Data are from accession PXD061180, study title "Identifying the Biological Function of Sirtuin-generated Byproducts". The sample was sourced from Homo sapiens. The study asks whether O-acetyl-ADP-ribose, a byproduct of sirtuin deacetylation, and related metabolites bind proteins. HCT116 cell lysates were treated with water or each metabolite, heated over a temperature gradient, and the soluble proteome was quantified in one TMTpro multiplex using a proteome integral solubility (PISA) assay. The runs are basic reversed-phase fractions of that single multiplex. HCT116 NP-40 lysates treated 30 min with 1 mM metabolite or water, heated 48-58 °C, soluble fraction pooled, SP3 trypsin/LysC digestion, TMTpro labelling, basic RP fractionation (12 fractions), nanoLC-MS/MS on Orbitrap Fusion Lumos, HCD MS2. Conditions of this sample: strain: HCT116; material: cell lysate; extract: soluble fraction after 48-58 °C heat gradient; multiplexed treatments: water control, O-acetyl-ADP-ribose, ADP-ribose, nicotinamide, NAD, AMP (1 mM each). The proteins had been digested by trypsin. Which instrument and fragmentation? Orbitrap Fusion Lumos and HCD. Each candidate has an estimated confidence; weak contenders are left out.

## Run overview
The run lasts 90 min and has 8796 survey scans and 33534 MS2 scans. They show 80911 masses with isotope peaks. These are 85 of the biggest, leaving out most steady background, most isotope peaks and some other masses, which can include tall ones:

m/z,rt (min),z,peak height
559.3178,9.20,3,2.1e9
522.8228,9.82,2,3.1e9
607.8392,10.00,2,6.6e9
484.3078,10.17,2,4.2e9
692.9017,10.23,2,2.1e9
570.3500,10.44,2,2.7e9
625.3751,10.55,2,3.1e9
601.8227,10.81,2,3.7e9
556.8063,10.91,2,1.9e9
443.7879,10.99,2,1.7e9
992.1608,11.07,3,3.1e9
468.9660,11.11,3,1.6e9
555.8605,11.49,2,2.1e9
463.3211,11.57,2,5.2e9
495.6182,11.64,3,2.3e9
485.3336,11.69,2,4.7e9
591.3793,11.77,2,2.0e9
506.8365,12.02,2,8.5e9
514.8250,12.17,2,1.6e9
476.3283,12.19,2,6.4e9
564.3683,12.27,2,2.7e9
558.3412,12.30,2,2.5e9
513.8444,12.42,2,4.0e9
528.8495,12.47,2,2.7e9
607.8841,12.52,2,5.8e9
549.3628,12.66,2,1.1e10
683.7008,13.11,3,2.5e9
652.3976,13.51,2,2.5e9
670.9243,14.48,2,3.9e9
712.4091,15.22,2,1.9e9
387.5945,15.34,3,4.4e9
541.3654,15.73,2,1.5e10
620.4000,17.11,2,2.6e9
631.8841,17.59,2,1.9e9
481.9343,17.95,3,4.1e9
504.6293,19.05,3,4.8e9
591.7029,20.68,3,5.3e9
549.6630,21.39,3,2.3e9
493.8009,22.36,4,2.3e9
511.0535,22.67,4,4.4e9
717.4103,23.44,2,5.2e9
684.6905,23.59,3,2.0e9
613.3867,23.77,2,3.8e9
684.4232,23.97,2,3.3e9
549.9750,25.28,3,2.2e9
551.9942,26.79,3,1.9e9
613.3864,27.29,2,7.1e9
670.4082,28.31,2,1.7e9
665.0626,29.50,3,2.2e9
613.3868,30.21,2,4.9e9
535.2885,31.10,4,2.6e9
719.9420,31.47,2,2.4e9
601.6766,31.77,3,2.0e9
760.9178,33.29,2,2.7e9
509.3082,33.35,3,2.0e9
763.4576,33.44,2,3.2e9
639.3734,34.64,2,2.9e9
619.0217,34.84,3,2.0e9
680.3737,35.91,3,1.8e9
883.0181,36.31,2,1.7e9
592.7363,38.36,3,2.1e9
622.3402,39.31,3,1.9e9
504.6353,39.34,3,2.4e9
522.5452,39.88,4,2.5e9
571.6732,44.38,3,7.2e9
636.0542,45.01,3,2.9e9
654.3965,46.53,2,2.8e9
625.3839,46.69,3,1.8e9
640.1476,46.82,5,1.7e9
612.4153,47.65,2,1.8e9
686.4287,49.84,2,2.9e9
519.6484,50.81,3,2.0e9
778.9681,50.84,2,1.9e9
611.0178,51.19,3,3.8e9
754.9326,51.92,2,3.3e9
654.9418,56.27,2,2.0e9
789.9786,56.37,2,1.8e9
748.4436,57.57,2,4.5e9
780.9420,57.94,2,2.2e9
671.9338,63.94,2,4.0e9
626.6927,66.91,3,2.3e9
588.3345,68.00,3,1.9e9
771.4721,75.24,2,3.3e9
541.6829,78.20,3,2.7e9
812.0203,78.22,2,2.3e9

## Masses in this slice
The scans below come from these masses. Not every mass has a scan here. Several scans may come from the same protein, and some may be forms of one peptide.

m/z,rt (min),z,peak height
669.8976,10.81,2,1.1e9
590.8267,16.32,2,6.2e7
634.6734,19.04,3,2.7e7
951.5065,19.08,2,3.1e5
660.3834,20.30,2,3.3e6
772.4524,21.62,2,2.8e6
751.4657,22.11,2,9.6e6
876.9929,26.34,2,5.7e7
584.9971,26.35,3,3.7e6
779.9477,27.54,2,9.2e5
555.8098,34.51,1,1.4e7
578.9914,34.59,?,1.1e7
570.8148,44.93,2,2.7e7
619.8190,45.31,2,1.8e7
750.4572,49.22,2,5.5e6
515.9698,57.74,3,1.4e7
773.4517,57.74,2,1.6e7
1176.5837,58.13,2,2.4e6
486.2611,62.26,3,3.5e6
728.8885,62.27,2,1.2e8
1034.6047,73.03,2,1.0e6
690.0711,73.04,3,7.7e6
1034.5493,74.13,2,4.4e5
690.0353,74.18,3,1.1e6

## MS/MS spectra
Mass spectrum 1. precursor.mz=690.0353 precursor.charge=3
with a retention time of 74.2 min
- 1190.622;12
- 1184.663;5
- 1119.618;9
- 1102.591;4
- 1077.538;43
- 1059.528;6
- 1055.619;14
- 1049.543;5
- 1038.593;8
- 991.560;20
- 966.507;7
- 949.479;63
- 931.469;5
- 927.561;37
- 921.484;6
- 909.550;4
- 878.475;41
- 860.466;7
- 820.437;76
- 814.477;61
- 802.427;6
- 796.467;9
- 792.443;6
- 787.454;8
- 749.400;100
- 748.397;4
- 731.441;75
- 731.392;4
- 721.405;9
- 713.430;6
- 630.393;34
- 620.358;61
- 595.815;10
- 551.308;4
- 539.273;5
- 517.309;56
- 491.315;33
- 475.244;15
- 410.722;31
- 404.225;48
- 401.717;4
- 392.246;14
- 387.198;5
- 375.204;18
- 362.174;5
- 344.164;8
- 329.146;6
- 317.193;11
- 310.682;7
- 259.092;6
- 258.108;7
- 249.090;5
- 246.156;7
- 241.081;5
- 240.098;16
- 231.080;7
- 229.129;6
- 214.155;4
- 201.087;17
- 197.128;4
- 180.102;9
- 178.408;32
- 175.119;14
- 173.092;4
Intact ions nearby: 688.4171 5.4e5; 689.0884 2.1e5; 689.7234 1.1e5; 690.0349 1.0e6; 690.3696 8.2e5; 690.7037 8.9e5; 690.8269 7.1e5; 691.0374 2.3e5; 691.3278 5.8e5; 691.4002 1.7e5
Identified fragments: {"173.092": "internal EA-CO", "175.119": "y1", "201.087": "internal EA", "229.129": "y2-NH3", "231.080": "internal M[Oxidation]T-H2O", "240.098": "internal EQ-H2O", "241.081": "internal EE-H2O", "246.156": "y2", "249.090": "internal M[Oxidation]T", "258.108": "internal EQ", "259.092": "internal EE", "317.193": "y3", "329.146": "internal AEQ", "344.164": "internal LM[Oxidation]T-H2O", "362.174": "internal LM[Oxidation]T", "387.198": "y4-NH3", "392.246": "b1", "404.225": "y4", "491.315": "b2", "517.309": "y5", "551.308": "y10-H2O^2", "620.358": "b3", "630.393": "y6", "713.430": "y7-H2O", "721.405": "a4", "731.392": "b4-H2O", "731.441": "y7", "749.400": "b4", "792.443": "a5", "802.427": "b5-H2O", "814.477": "y8-CH4SO", "820.437": "b5", "860.466": "y8-H2O", "878.475": "y8", "921.484": "a6", "927.561": "y9-CH4SO", "931.469": "b6-H2O", "949.479": "b6", "991.560": "y9", "1049.543": "a7", "1055.619": "y10-CH4SO", "1059.528": "b7-H2O", "1077.538": "b7", "1102.591": "y10-NH3", "1119.618": "y10", "1184.663": "y11-CH4SO", "1190.622": "b8"}
Plausible peptides:
* [TMTpro]-SVEEAEQLM[Oxidation]TLISAAR (99%)
From: Protein O-GlcNAcase (OGA, O60502)

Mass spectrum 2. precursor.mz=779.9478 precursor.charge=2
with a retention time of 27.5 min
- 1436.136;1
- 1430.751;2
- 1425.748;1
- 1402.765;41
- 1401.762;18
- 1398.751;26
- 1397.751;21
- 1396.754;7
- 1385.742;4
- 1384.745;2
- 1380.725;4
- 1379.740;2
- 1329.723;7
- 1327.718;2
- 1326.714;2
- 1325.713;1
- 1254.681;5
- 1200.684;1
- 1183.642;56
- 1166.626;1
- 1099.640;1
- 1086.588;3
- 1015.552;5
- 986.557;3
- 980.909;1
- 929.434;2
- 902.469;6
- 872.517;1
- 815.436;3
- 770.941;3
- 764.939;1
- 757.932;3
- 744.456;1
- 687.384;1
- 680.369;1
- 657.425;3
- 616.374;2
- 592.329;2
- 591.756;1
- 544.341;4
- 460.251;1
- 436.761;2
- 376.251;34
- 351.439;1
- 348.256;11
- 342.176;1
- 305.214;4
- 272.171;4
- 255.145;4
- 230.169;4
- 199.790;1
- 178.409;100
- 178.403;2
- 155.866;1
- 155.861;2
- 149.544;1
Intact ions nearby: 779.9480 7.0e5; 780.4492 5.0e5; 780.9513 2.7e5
Identified fragments: {"255.145": "y2-NH3", "272.171": "y2", "305.214": "cleaved tag", "342.176": "y3-NH3", "348.256": "a1", "376.251": "b1", "460.251": "y4", "544.341": "b3", "592.329": "y12^2", "657.425": "b4", "687.384": "y6", "744.456": "b5", "770.941": "parent-H2O^2", "815.436": "y8", "872.517": "b7", "902.469": "y9", "986.557": "b8", "1015.552": "y10", "1086.588": "y11", "1099.640": "b9", "1166.626": "y12-NH3", "1183.642": "y12", "1200.684": "b10"}
Plausible peptides:
* [TMTpro]-APALSGANLTSPR (99%)
From: Serine/arginine repetitive matrix protein 2 (SRRM2, Q9UQ35)

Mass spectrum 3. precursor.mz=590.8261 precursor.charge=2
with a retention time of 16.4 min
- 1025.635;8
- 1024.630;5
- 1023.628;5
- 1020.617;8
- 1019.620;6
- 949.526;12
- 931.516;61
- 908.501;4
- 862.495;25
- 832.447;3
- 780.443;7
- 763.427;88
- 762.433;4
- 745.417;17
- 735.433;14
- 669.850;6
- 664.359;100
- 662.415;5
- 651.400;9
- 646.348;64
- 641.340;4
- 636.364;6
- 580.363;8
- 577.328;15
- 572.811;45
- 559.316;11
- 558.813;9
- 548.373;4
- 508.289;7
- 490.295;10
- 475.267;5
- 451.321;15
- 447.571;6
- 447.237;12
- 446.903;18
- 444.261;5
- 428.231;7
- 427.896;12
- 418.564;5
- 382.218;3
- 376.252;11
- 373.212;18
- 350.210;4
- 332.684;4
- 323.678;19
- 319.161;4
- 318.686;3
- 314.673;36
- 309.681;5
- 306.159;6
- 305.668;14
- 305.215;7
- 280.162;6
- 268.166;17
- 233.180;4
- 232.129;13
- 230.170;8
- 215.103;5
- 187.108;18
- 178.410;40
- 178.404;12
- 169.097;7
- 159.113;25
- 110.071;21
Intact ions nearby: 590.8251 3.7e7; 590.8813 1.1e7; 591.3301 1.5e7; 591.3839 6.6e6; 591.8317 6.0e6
Identified fragments: {"159.113": "internal SV-CO", "169.097": "internal SV-H2O", "187.108": "internal SV", "215.103": "y2-NH3", "232.129": "y2", "305.215": "cleaved tag", "319.161": "y3", "376.252": "b1", "490.295": "b2", "559.316": "b3-H2O", "577.328": "b3", "636.364": "a4", "646.348": "b4-H2O", "664.359": "b4", "735.433": "a5", "745.417": "b5-H2O", "763.427": "b5", "862.495": "b6", "931.516": "b7-H2O", "949.526": "b7"}
Plausible peptides:
* [TMTpro]-ANSSVVSVN (99%)
From: Protein O-GlcNAcase (OGA, O60502)

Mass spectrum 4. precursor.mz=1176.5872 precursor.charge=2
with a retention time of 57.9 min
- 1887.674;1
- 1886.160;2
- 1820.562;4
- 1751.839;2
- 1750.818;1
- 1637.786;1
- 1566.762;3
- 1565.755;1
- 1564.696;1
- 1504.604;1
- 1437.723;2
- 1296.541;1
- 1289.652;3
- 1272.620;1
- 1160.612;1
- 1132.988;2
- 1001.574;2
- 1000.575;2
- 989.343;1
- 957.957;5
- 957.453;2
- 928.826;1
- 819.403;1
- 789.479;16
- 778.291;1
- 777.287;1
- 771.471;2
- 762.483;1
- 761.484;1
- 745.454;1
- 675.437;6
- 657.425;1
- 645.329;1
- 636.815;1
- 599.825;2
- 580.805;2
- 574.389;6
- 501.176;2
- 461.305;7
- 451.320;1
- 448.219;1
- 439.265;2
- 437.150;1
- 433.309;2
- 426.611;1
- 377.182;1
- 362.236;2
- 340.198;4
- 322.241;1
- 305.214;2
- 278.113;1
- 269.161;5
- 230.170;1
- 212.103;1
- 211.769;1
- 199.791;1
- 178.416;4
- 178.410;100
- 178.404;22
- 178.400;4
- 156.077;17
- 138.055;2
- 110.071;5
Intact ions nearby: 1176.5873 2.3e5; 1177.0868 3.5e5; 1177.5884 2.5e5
Identified fragments: {"110.071": "imm(H)", "156.077": "y1", "269.161": "y2", "305.214": "cleaved tag", "340.198": "y3", "362.236": "b1", "377.182": "internal NYV", "433.309": "a2", "437.150": "internal C[Carbamidomethyl]EF", "439.265": "y4", "448.219": "internal ANYV", "461.305": "b2", "501.176": "internal PNC[Carbamidomethyl]E", "574.389": "b3", "657.425": "b4-H2O", "675.437": "b4", "761.484": "a5", "771.471": "b5-H2O", "777.287": "internal PNC[Carbamidomethyl]EFE", "789.479": "b5", "1000.575": "b7", "1001.574": "b7 isotope", "1160.612": "b8", "1272.620": "b9-NH3", "1289.652": "b9", "1565.755": "b11"}
Plausible peptides:
* [TMTpro]-GVLTNPNC[Carbamidomethyl]EFEANYVAIH (99%)
From: Protein O-GlcNAcase (OGA, O60502)

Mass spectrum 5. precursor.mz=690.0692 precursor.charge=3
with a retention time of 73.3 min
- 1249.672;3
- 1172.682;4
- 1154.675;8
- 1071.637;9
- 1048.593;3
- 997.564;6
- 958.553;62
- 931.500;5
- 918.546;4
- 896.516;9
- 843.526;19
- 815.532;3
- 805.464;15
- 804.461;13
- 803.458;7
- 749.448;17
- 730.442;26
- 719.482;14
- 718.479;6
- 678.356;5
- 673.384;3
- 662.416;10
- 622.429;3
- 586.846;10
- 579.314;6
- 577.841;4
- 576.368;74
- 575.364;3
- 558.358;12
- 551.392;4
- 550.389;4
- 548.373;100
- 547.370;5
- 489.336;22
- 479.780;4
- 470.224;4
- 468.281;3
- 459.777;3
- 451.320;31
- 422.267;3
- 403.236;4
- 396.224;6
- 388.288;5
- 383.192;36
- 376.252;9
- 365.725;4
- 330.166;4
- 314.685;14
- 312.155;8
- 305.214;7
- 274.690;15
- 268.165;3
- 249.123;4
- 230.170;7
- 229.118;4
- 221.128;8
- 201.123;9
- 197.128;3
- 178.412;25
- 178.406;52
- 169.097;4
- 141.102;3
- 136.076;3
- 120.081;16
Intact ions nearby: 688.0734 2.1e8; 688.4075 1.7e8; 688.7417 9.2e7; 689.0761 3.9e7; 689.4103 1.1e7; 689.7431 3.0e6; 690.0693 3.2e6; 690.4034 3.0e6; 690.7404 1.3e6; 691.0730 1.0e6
Identified fragments: {"120.081": "imm(F)", "201.123": "internal IS", "221.128": "internal TF-CO", "229.118": "internal LD", "249.123": "internal TF", "268.165": "internal PGL", "274.690": "y2^2", "305.214": "cleaved tag", "312.155": "internal DIT-H2O", "330.166": "internal DIT", "376.252": "b1", "383.192": "internal PGLD", "451.320": "y1", "489.336": "b2", "548.373": "y2", "558.358": "b3-H2O", "576.368": "b3", "662.416": "y3", "730.442": "b5", "749.448": "y4", "815.532": "a6", "843.526": "b6", "896.516": "y5", "958.553": "b7", "997.564": "y6", "1071.637": "b8", "1154.675": "b9-H2O", "1172.682": "b9"}
Plausible peptides:
* [TMTpro]-AISPGLDITFSNPK[TMTpro] (99%)
From: Protein O-GlcNAcase (OGA, O60502)

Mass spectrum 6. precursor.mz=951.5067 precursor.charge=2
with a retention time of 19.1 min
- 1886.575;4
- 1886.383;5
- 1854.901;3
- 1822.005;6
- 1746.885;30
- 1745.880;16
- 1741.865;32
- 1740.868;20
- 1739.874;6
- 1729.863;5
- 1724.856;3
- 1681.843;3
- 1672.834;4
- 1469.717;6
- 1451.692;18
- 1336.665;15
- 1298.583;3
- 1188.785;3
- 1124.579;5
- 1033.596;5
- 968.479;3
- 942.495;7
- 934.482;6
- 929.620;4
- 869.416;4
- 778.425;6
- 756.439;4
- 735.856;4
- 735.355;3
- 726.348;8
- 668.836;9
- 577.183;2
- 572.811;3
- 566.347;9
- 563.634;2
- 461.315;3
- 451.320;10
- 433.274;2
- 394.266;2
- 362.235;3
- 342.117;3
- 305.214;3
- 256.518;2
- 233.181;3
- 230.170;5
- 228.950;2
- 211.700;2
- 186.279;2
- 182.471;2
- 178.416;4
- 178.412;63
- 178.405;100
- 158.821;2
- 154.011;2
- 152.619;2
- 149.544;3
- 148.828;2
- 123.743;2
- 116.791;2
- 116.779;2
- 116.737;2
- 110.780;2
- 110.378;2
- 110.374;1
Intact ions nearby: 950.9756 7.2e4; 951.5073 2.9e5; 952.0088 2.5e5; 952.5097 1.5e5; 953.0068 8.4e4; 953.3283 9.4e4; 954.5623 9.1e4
Identified fragments: {"305.214": "cleaved tag", "362.235": "b1", "433.274": "b2", "451.320": "y1", "566.347": "y2", "572.811": "y7-H2O^2", "668.836": "b9^2", "726.348": "b10^2", "778.425": "y4", "869.416": "b5", "942.495": "parent-H2O^2", "968.479": "b6", "1033.596": "y6", "1124.579": "b7", "1336.665": "b9", "1451.692": "b10"}
Plausible peptides:
* [TMTpro]-GAFC[Carbamidomethyl]EVRPDDK[TMTpro] (99%)
From: Protein O-GlcNAcase (OGA, O60502)

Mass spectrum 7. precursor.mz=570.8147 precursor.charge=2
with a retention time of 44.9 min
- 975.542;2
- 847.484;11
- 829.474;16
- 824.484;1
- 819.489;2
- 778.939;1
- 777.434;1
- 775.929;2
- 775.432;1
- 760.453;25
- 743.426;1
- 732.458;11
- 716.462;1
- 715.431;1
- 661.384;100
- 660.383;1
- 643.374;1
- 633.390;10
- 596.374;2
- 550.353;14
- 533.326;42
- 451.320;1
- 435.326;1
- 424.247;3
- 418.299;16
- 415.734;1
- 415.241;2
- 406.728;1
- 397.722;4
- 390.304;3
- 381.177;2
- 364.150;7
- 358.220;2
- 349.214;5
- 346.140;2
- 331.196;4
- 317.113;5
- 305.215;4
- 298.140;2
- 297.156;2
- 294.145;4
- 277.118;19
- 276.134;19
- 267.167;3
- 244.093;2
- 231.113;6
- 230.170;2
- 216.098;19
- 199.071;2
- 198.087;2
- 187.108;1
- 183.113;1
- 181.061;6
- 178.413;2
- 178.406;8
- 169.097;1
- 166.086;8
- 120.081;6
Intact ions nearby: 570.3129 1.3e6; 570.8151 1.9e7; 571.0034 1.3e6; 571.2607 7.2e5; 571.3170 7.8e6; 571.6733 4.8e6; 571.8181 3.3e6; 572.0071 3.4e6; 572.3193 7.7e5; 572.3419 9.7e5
Identified fragments: {"120.081": "imm(F)", "166.086": "y1", "169.097": "internal VS-H2O", "187.108": "internal VS", "198.087": "internal SQ-H2O", "216.098": "internal SQ", "244.093": "internal DQ", "276.134": "y2-H2O", "277.118": "y2-NH3", "294.145": "y2", "305.215": "cleaved tag", "364.150": "y3-NH3", "381.177": "y3", "390.304": "a1", "418.299": "b1", "533.326": "b2", "633.390": "a3", "643.374": "b3-H2O", "661.384": "b3", "732.458": "a4", "743.426": "b4-NH3", "760.453": "b4", "819.489": "a5", "829.474": "b5-H2O", "847.484": "b5", "975.542": "b6"}
Plausible peptides:
* [TMTpro]-LDQVSQF (99%)
From: Protein O-GlcNAcase (OGA, O60502)

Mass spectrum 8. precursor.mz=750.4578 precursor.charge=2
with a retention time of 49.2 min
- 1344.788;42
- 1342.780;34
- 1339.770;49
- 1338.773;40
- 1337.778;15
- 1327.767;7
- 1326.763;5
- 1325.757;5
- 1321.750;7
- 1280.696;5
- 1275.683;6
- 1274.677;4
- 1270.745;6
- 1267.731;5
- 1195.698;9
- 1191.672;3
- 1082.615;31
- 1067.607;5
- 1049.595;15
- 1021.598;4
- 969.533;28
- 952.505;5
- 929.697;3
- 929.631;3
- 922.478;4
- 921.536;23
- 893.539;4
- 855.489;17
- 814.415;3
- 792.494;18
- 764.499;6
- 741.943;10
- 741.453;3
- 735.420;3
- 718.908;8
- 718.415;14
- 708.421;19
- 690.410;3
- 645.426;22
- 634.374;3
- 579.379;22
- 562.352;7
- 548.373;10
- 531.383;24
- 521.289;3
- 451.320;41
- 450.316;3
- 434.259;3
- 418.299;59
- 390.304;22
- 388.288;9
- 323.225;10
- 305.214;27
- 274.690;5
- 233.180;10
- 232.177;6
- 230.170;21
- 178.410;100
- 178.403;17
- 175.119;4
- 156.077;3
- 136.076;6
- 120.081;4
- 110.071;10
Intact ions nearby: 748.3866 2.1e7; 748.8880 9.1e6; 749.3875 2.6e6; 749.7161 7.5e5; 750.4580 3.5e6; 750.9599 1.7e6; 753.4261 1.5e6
Identified fragments: {"120.081": "imm(F)", "305.214": "cleaved tag", "390.304": "a1", "418.299": "b1", "451.320": "y1", "531.383": "b2", "562.352": "y2-NH3", "579.379": "y2", "645.426": "b3", "690.410": "y3-H2O", "708.421": "y3", "741.453": "parent-H2O^2", "741.943": "parent-NH3^2", "764.499": "a4", "792.494": "b4", "855.489": "y4", "893.539": "a5", "921.536": "b5", "952.505": "y5-NH3", "969.533": "y5", "1021.598": "a6", "1049.595": "b6", "1082.615": "y6"}
Plausible peptides:
* [TMTpro]-IINFEQK[TMTpro] (99%)
From: Superoxide dismutase [Cu-Zn] (SOD1, P00441)

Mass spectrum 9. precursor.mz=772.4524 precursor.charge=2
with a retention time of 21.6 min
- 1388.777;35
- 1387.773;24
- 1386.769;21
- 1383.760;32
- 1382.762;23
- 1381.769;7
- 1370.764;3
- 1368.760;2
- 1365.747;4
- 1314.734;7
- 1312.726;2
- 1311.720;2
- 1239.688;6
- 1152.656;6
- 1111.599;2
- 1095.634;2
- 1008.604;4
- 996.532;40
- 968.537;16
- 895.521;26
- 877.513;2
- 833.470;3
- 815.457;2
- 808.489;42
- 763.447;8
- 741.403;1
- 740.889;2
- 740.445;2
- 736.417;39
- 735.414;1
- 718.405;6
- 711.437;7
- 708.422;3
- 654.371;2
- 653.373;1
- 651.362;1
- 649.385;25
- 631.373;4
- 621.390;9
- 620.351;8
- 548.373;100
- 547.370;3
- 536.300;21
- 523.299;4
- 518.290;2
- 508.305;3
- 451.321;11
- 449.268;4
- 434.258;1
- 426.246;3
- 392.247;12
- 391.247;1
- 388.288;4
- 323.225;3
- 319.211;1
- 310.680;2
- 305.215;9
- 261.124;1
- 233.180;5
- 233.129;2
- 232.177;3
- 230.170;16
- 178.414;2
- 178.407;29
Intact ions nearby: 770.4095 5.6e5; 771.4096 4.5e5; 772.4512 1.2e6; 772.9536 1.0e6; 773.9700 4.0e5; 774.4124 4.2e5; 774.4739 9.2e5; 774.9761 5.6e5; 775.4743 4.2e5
Identified fragments: {"233.129": "internal PY-CO", "261.124": "internal PY", "305.215": "cleaved tag", "392.247": "b1", "449.268": "b2", "451.321": "y1", "508.305": "a3", "518.290": "b3-H2O", "536.300": "b3", "548.373": "y2", "621.390": "a4", "631.373": "b4-H2O", "649.385": "b4", "708.422": "a5", "711.437": "y3", "718.405": "b5-H2O", "736.417": "b5", "763.447": "parent-H2O^2", "808.489": "y4", "815.457": "b6-H2O", "833.470": "b6", "877.513": "y5-H2O", "895.521": "y5", "968.537": "a7", "996.532": "b7", "1008.604": "y6", "1095.634": "y7", "1152.656": "y8"}
Plausible peptides:
* [TMTpro]-SGSISPYPK[TMTpro] (99%)
From: Serine/arginine repetitive matrix protein 2 (SRRM2, Q9UQ35)

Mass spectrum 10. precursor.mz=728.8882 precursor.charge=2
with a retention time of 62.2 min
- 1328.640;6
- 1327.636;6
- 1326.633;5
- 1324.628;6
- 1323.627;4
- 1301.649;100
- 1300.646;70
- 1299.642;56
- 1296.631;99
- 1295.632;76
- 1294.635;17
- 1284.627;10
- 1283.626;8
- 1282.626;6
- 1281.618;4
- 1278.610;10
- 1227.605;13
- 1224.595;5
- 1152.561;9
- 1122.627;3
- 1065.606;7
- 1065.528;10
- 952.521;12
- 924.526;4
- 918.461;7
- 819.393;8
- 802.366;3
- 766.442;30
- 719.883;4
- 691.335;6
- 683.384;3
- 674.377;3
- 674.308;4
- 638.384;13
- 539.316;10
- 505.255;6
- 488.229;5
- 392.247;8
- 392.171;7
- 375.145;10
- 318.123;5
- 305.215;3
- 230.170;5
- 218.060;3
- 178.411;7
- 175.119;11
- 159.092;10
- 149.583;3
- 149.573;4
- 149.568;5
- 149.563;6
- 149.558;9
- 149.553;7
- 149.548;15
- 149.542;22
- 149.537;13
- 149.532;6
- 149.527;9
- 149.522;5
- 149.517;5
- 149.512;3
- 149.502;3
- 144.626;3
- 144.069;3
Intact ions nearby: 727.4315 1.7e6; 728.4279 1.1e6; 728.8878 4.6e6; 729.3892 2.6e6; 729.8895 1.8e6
Identified fragments: {"159.092": "imm(W)", "175.119": "y1", "305.215": "cleaved tag", "318.123": "y2-NH3", "375.145": "y3-NH3", "392.171": "y3", "392.247": "b1", "488.229": "y4-NH3", "505.255": "y4", "539.316": "b2", "638.384": "b3", "674.308": "y5-NH3", "691.335": "y5", "719.883": "parent-H2O^2", "766.442": "b4", "802.366": "y6-NH3", "819.393": "y6", "918.461": "y7", "924.526": "a5", "952.521": "b5", "1065.528": "y8", "1065.606": "b6", "1122.627": "b7"}
Plausible peptides:
* [TMTpro]-SFVQWLGC[Carbamidomethyl]R (99%)
From: Protein O-GlcNAcase (OGA, O60502)

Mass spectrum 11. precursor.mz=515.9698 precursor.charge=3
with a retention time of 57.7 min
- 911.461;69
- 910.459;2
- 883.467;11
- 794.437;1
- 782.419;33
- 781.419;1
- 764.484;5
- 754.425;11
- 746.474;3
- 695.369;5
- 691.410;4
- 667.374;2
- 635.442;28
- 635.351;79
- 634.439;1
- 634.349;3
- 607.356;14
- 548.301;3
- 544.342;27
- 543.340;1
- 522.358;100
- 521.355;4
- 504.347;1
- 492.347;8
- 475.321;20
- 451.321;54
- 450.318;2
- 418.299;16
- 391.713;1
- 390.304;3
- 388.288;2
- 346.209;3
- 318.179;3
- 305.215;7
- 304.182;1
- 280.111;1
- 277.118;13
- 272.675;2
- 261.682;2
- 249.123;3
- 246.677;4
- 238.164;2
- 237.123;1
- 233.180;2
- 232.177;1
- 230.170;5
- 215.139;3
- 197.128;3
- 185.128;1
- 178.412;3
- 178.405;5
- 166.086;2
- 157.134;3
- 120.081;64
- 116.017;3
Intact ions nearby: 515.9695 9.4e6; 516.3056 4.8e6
Identified fragments: {"120.081": "imm(F)", "157.134": "internal IA-CO", "185.128": "internal IA", "249.123": "internal FE-CO", "261.682": "y2^2", "277.118": "internal FE", "305.215": "cleaved tag", "390.304": "a1", "418.299": "b1", "451.321": "y1", "475.321": "b2", "504.347": "y2-H2O", "522.358": "y2", "607.356": "a3", "635.351": "b3", "635.442": "y3", "746.474": "y4-H2O", "754.425": "a4", "764.484": "y4", "782.419": "b4", "883.467": "a5", "911.461": "b5"}
Plausible peptides:
* [TMTpro]-LGC[Carbamidomethyl]FEIAK[TMTpro] (99%)
From: Protein O-GlcNAcase (OGA, O60502)

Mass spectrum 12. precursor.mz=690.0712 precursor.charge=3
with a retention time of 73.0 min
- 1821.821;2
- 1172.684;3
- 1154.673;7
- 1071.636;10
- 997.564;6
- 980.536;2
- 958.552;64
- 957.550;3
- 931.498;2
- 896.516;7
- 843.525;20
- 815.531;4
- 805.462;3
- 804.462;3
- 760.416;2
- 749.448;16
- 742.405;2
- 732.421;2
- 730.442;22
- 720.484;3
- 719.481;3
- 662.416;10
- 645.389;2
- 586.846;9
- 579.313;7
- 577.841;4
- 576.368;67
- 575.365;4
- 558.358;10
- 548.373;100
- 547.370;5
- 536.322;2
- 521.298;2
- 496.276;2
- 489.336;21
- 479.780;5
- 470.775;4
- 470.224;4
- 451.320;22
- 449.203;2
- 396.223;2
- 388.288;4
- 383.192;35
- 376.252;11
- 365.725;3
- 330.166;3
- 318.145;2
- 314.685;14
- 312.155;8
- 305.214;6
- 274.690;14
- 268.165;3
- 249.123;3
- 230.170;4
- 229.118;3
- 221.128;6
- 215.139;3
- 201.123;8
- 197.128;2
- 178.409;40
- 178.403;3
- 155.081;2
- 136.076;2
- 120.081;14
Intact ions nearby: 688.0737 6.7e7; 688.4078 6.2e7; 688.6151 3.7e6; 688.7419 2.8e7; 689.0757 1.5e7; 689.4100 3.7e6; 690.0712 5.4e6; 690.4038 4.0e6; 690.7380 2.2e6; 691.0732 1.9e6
Same precursor as scan 5 and at about the same time. Shared peaks include scan 5's b9, y1, y2, y2^2, y3, y4, y5 and y6.
Identified fragments: {"120.081": "imm(F)", "155.081": "internal PG", "197.128": "internal IT-H2O", "201.123": "internal IS", "215.139": "internal IT", "221.128": "internal TF-CO", "229.118": "internal LD", "249.123": "internal TF", "268.165": "internal PGL", "274.690": "y2^2", "305.214": "cleaved tag", "312.155": "internal DIT-H2O", "330.166": "internal DIT", "376.252": "b1", "383.192": "internal PGLD", "451.320": "y1", "489.336": "b2", "496.276": "internal PGLDI", "548.373": "y2", "558.358": "b3-H2O", "576.368": "b3", "645.389": "y3-NH3", "662.416": "y3", "730.442": "b5", "732.421": "y4-NH3", "749.448": "y4", "815.531": "a6", "843.525": "b6", "896.516": "y5", "958.552": "b7", "980.536": "y6-NH3", "997.564": "y6", "1071.636": "b8", "1154.673": "b9-H2O", "1172.684": "b9"}
Plausible peptides:
* [TMTpro]-AISPGLDITFSNPK[TMTpro] (99%)
From: Protein O-GlcNAcase (OGA, O60502)

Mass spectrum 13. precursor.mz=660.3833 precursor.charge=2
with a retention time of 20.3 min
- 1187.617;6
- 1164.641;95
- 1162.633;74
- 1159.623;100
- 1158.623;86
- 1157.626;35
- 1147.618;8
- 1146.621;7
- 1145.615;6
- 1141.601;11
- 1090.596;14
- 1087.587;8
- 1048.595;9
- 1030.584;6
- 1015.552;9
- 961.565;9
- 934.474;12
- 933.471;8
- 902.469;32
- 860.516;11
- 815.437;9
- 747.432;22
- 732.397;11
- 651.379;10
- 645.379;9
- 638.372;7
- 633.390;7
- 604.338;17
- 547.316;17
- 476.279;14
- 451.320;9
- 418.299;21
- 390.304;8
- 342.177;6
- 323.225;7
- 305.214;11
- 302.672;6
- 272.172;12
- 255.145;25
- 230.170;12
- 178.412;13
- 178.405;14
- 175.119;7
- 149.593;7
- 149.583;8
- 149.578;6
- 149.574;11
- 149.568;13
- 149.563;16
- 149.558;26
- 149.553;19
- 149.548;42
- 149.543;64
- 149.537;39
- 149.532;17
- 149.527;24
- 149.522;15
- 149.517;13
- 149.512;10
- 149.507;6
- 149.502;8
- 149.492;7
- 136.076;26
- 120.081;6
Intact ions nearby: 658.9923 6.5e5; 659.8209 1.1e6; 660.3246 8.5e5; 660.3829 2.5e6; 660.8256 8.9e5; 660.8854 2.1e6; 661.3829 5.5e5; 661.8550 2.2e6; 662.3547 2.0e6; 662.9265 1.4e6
Compared with scan 2, this peptide measures about 239.13 Da lighter. Shared peaks include that scan's y2, y8 and y9. Moved by the same mass: that scan's b4 to 418.299 (b1 here), b7 to 633.390 (b4 here), b8 to 747.432 (b5 here), b9 to 860.516 (b6 here), b10 to 961.565 (b7 here).
Identified fragments: {"175.119": "y1", "255.145": "y2-NH3", "272.172": "y2", "305.214": "cleaved tag", "342.177": "y3-NH3", "390.304": "a1", "418.299": "b1", "633.390": "b4", "651.379": "parent-H2O^2", "747.432": "b5", "815.437": "y8", "860.516": "b6", "902.469": "y9", "961.565": "b7", "1030.584": "b8-H2O", "1048.595": "b8"}
Plausible peptides:
* [TMTpro]-LSGANLTSPR (99%)
From: Serine/arginine repetitive matrix protein 2 (SRRM2, Q9UQ35)

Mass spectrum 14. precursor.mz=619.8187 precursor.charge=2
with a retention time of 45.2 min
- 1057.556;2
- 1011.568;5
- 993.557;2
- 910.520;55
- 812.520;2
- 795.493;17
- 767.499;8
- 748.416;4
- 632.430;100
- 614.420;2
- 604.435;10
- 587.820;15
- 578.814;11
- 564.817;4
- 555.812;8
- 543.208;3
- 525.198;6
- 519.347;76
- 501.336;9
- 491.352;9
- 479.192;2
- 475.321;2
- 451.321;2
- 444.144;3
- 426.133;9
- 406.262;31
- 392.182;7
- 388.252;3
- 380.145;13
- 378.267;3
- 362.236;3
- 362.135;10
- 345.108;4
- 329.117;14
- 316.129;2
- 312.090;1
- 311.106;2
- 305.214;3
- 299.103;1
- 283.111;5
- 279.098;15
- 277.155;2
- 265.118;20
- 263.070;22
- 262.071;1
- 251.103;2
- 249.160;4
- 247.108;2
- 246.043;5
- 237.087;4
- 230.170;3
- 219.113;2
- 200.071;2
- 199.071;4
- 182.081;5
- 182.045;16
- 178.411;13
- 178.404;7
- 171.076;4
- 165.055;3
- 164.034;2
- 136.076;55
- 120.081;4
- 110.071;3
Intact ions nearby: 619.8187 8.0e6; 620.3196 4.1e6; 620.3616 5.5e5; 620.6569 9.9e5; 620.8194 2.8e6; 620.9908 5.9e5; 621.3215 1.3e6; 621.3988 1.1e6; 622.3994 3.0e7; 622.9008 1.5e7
Identified fragments: {"136.076": "imm(Y)", "182.081": "y1", "249.160": "internal LY-CO", "251.103": "internal YD-CO", "263.070": "internal DM[Oxidation]", "265.118": "y2-CH4SO", "277.155": "internal LY", "279.098": "internal YD", "305.214": "cleaved tag", "311.106": "y2-H2O", "329.117": "y2", "378.267": "a1", "380.145": "y3-CH4SO", "392.182": "internal LYD", "406.262": "b1", "426.133": "y3-H2O", "444.144": "y3", "491.352": "a2", "501.336": "b2-H2O", "519.347": "b2", "543.208": "y4-CH4SO", "587.820": "parent-CH4SO^2", "604.435": "a3", "614.420": "b3-H2O", "632.430": "b3", "767.499": "a4", "795.493": "b4", "910.520": "b5", "993.557": "b6-CH4SO", "1057.556": "b6"}
Plausible peptides:
* [TMTpro]-TILYDM[Oxidation]Y (99%)
From: Protein O-GlcNAcase (OGA, O60502)

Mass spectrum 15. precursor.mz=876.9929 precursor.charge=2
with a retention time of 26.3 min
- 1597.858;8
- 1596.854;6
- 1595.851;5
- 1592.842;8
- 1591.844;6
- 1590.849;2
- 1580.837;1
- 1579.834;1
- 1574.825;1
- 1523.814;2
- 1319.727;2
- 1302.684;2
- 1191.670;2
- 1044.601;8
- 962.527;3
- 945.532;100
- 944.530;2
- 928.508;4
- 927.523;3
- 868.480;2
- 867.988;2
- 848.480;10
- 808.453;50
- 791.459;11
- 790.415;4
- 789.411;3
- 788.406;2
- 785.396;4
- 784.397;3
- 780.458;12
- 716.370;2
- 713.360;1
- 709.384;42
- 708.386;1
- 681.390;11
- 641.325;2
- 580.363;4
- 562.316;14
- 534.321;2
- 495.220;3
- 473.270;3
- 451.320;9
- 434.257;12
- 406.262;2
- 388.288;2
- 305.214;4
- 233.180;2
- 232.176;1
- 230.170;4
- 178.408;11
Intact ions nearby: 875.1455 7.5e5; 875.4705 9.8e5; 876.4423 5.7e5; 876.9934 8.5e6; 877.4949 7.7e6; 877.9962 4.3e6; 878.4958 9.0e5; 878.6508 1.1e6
Identified fragments: {"305.214": "cleaved tag", "406.262": "a1", "434.257": "b1", "451.320": "y1", "473.270": "y6^2", "495.220": "internal PGPNE", "534.321": "a2", "562.316": "b2", "580.363": "y2", "681.390": "a3", "709.384": "b3", "780.458": "a4", "791.459": "y4", "808.453": "b4", "848.480": "y5", "867.988": "parent-H2O^2", "868.480": "parent-NH3^2", "927.523": "y6-H2O", "928.508": "y6-NH3", "945.532": "y6", "962.527": "b6", "1044.601": "y7", "1191.670": "y8", "1319.727": "y9"}
Plausible peptides:
* [TMTpro]-EQFVPGPNEK[TMTpro] (99%)
From: Protein O-GlcNAcase (OGA, O60502)

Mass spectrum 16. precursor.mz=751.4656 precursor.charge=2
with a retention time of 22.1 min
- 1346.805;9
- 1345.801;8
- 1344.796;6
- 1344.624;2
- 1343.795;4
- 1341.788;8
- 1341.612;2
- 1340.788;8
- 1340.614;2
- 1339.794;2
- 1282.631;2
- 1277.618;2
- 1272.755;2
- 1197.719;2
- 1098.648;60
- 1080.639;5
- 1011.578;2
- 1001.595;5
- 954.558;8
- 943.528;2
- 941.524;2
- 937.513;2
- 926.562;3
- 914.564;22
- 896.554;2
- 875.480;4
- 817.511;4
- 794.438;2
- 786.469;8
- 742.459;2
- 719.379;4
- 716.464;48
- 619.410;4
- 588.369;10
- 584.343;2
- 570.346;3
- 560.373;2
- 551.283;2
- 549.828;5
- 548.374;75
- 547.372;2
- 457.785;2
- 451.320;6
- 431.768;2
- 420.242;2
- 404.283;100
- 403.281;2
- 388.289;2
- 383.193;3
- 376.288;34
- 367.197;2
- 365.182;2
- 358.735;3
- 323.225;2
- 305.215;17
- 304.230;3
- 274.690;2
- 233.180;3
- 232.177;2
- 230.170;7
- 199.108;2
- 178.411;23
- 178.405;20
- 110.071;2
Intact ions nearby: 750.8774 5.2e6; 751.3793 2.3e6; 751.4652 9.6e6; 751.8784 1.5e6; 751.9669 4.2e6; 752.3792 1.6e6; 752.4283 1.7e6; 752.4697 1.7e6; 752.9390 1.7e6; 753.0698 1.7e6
Identified fragments: {"199.108": "internal PT", "305.215": "cleaved tag", "358.735": "y4^2", "367.197": "internal PTPA", "376.288": "a1", "383.193": "internal PSPT", "404.283": "b1", "451.320": "y1", "457.785": "y6^2", "548.374": "y2", "549.828": "y8^2", "551.283": "internal PSPTPA", "560.373": "a3", "588.369": "b3", "619.410": "y3", "716.464": "y4", "742.459": "parent-H2O^2", "786.469": "b5", "817.511": "y5", "896.554": "y6-H2O", "914.564": "y6", "926.562": "a7", "954.558": "b7", "1001.595": "y7", "1080.639": "y8-H2O", "1098.648": "y8"}
Plausible peptides:
* [TMTpro]-VPSPTPAPK[TMTpro] (99%)
From: Serine/arginine repetitive matrix protein 2 (SRRM2, Q9UQ35)

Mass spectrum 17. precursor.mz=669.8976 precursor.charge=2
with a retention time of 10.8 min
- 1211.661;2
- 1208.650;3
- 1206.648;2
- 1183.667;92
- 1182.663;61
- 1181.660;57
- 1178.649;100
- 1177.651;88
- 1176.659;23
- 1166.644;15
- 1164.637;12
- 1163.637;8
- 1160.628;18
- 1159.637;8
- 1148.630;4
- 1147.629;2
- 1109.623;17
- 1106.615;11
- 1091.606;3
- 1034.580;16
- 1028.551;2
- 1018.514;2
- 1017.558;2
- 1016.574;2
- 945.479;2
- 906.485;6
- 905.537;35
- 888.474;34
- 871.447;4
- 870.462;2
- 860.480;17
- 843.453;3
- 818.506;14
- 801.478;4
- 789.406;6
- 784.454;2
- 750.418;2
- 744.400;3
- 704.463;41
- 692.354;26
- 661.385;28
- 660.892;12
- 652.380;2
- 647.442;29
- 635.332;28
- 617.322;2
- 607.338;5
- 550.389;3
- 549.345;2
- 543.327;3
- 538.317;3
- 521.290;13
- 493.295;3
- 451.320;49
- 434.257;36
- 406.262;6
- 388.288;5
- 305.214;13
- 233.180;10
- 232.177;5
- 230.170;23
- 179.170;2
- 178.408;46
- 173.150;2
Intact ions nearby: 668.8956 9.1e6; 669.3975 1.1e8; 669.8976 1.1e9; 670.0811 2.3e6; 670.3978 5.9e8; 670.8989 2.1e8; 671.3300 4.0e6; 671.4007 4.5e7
Identified fragments: {"305.214": "cleaved tag", "406.262": "a1", "434.257": "b1", "451.320": "y1", "493.295": "a2", "521.290": "b2", "550.389": "y2", "607.338": "a3", "617.322": "b3-H2O", "635.332": "b3", "647.442": "y3", "660.892": "parent-H2O^2", "661.385": "parent-NH3^2", "692.354": "b4", "704.463": "y4", "789.406": "b5", "801.478": "y5-NH3", "818.506": "y5", "860.480": "a6", "870.462": "b6-H2O", "871.447": "b6-NH3", "888.474": "b6", "905.537": "y6"}
Plausible peptides:
* [TMTpro]-ESNGPVK[TMTpro] (99%)
From: Superoxide dismutase [Cu-Zn] (SOD1, P00441)

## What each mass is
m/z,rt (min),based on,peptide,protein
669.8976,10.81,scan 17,[TMTpro]-ESNGPVK[TMTpro],SOD1
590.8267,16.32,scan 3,[TMTpro]-ANSSVVSVN,OGA
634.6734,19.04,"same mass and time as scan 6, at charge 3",[TMTpro]-GAFC[Carbamidomethyl]EVRPDDK[TMTpro],OGA
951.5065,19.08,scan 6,[TMTpro]-GAFC[Carbamidomethyl]EVRPDDK[TMTpro],OGA
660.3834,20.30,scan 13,[TMTpro]-LSGANLTSPR,SRRM2
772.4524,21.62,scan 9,[TMTpro]-SGSISPYPK[TMTpro],SRRM2
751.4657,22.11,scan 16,[TMTpro]-VPSPTPAPK[TMTpro],SRRM2
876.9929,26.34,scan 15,[TMTpro]-EQFVPGPNEK[TMTpro],OGA
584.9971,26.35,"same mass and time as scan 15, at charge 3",[TMTpro]-EQFVPGPNEK[TMTpro],OGA
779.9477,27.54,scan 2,[TMTpro]-APALSGANLTSPR,SRRM2
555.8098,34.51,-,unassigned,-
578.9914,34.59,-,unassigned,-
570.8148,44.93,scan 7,[TMTpro]-LDQVSQF,OGA
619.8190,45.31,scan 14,[TMTpro]-TILYDM[Oxidation]Y,OGA
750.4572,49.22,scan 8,[TMTpro]-IINFEQK[TMTpro],SOD1
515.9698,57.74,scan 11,[TMTpro]-LGC[Carbamidomethyl]FEIAK[TMTpro],OGA
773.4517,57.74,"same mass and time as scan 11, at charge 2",[TMTpro]-LGC[Carbamidomethyl]FEIAK[TMTpro],OGA
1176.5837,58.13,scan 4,[TMTpro]-GVLTNPNC[Carbamidomethyl]EFEANYVAIH,OGA
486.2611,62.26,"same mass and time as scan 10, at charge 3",[TMTpro]-SFVQWLGC[Carbamidomethyl]R,OGA
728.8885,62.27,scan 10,[TMTpro]-SFVQWLGC[Carbamidomethyl]R,OGA
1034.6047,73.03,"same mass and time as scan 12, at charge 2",[TMTpro]-AISPGLDITFSNPK[TMTpro],OGA
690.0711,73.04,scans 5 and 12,[TMTpro]-AISPGLDITFSNPK[TMTpro],OGA
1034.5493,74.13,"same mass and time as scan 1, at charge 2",[TMTpro]-SVEEAEQLM[Oxidation]TLISAAR,OGA
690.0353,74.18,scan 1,[TMTpro]-SVEEAEQLM[Oxidation]TLISAAR,OGA

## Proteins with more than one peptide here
- Scans 1, 3, 4, 5, 6, 7, 10, 11, 12, 14 and 15: 10 peptides of Protein O-GlcNAcase (OGA, O60502). These scans cover residues 112-127, 136-149, 158-164, 309-326, 536-545, 587-595, 635-641, 656-664, 875-885 and 894-901 of its 916 residues.
- Scans 2, 9, 13 and 16: 4 peptides of Serine/arginine repetitive matrix protein 2 (SRRM2, Q9UQ35). These scans cover residues 990-998, 2372-2384 and 2579-2587 of its 2752 residues.
- Scans 8 and 17: 2 peptides of Superoxide dismutase [Cu-Zn] (SOD1, P00441). These scans cover residues 18-31 of its 154 residues.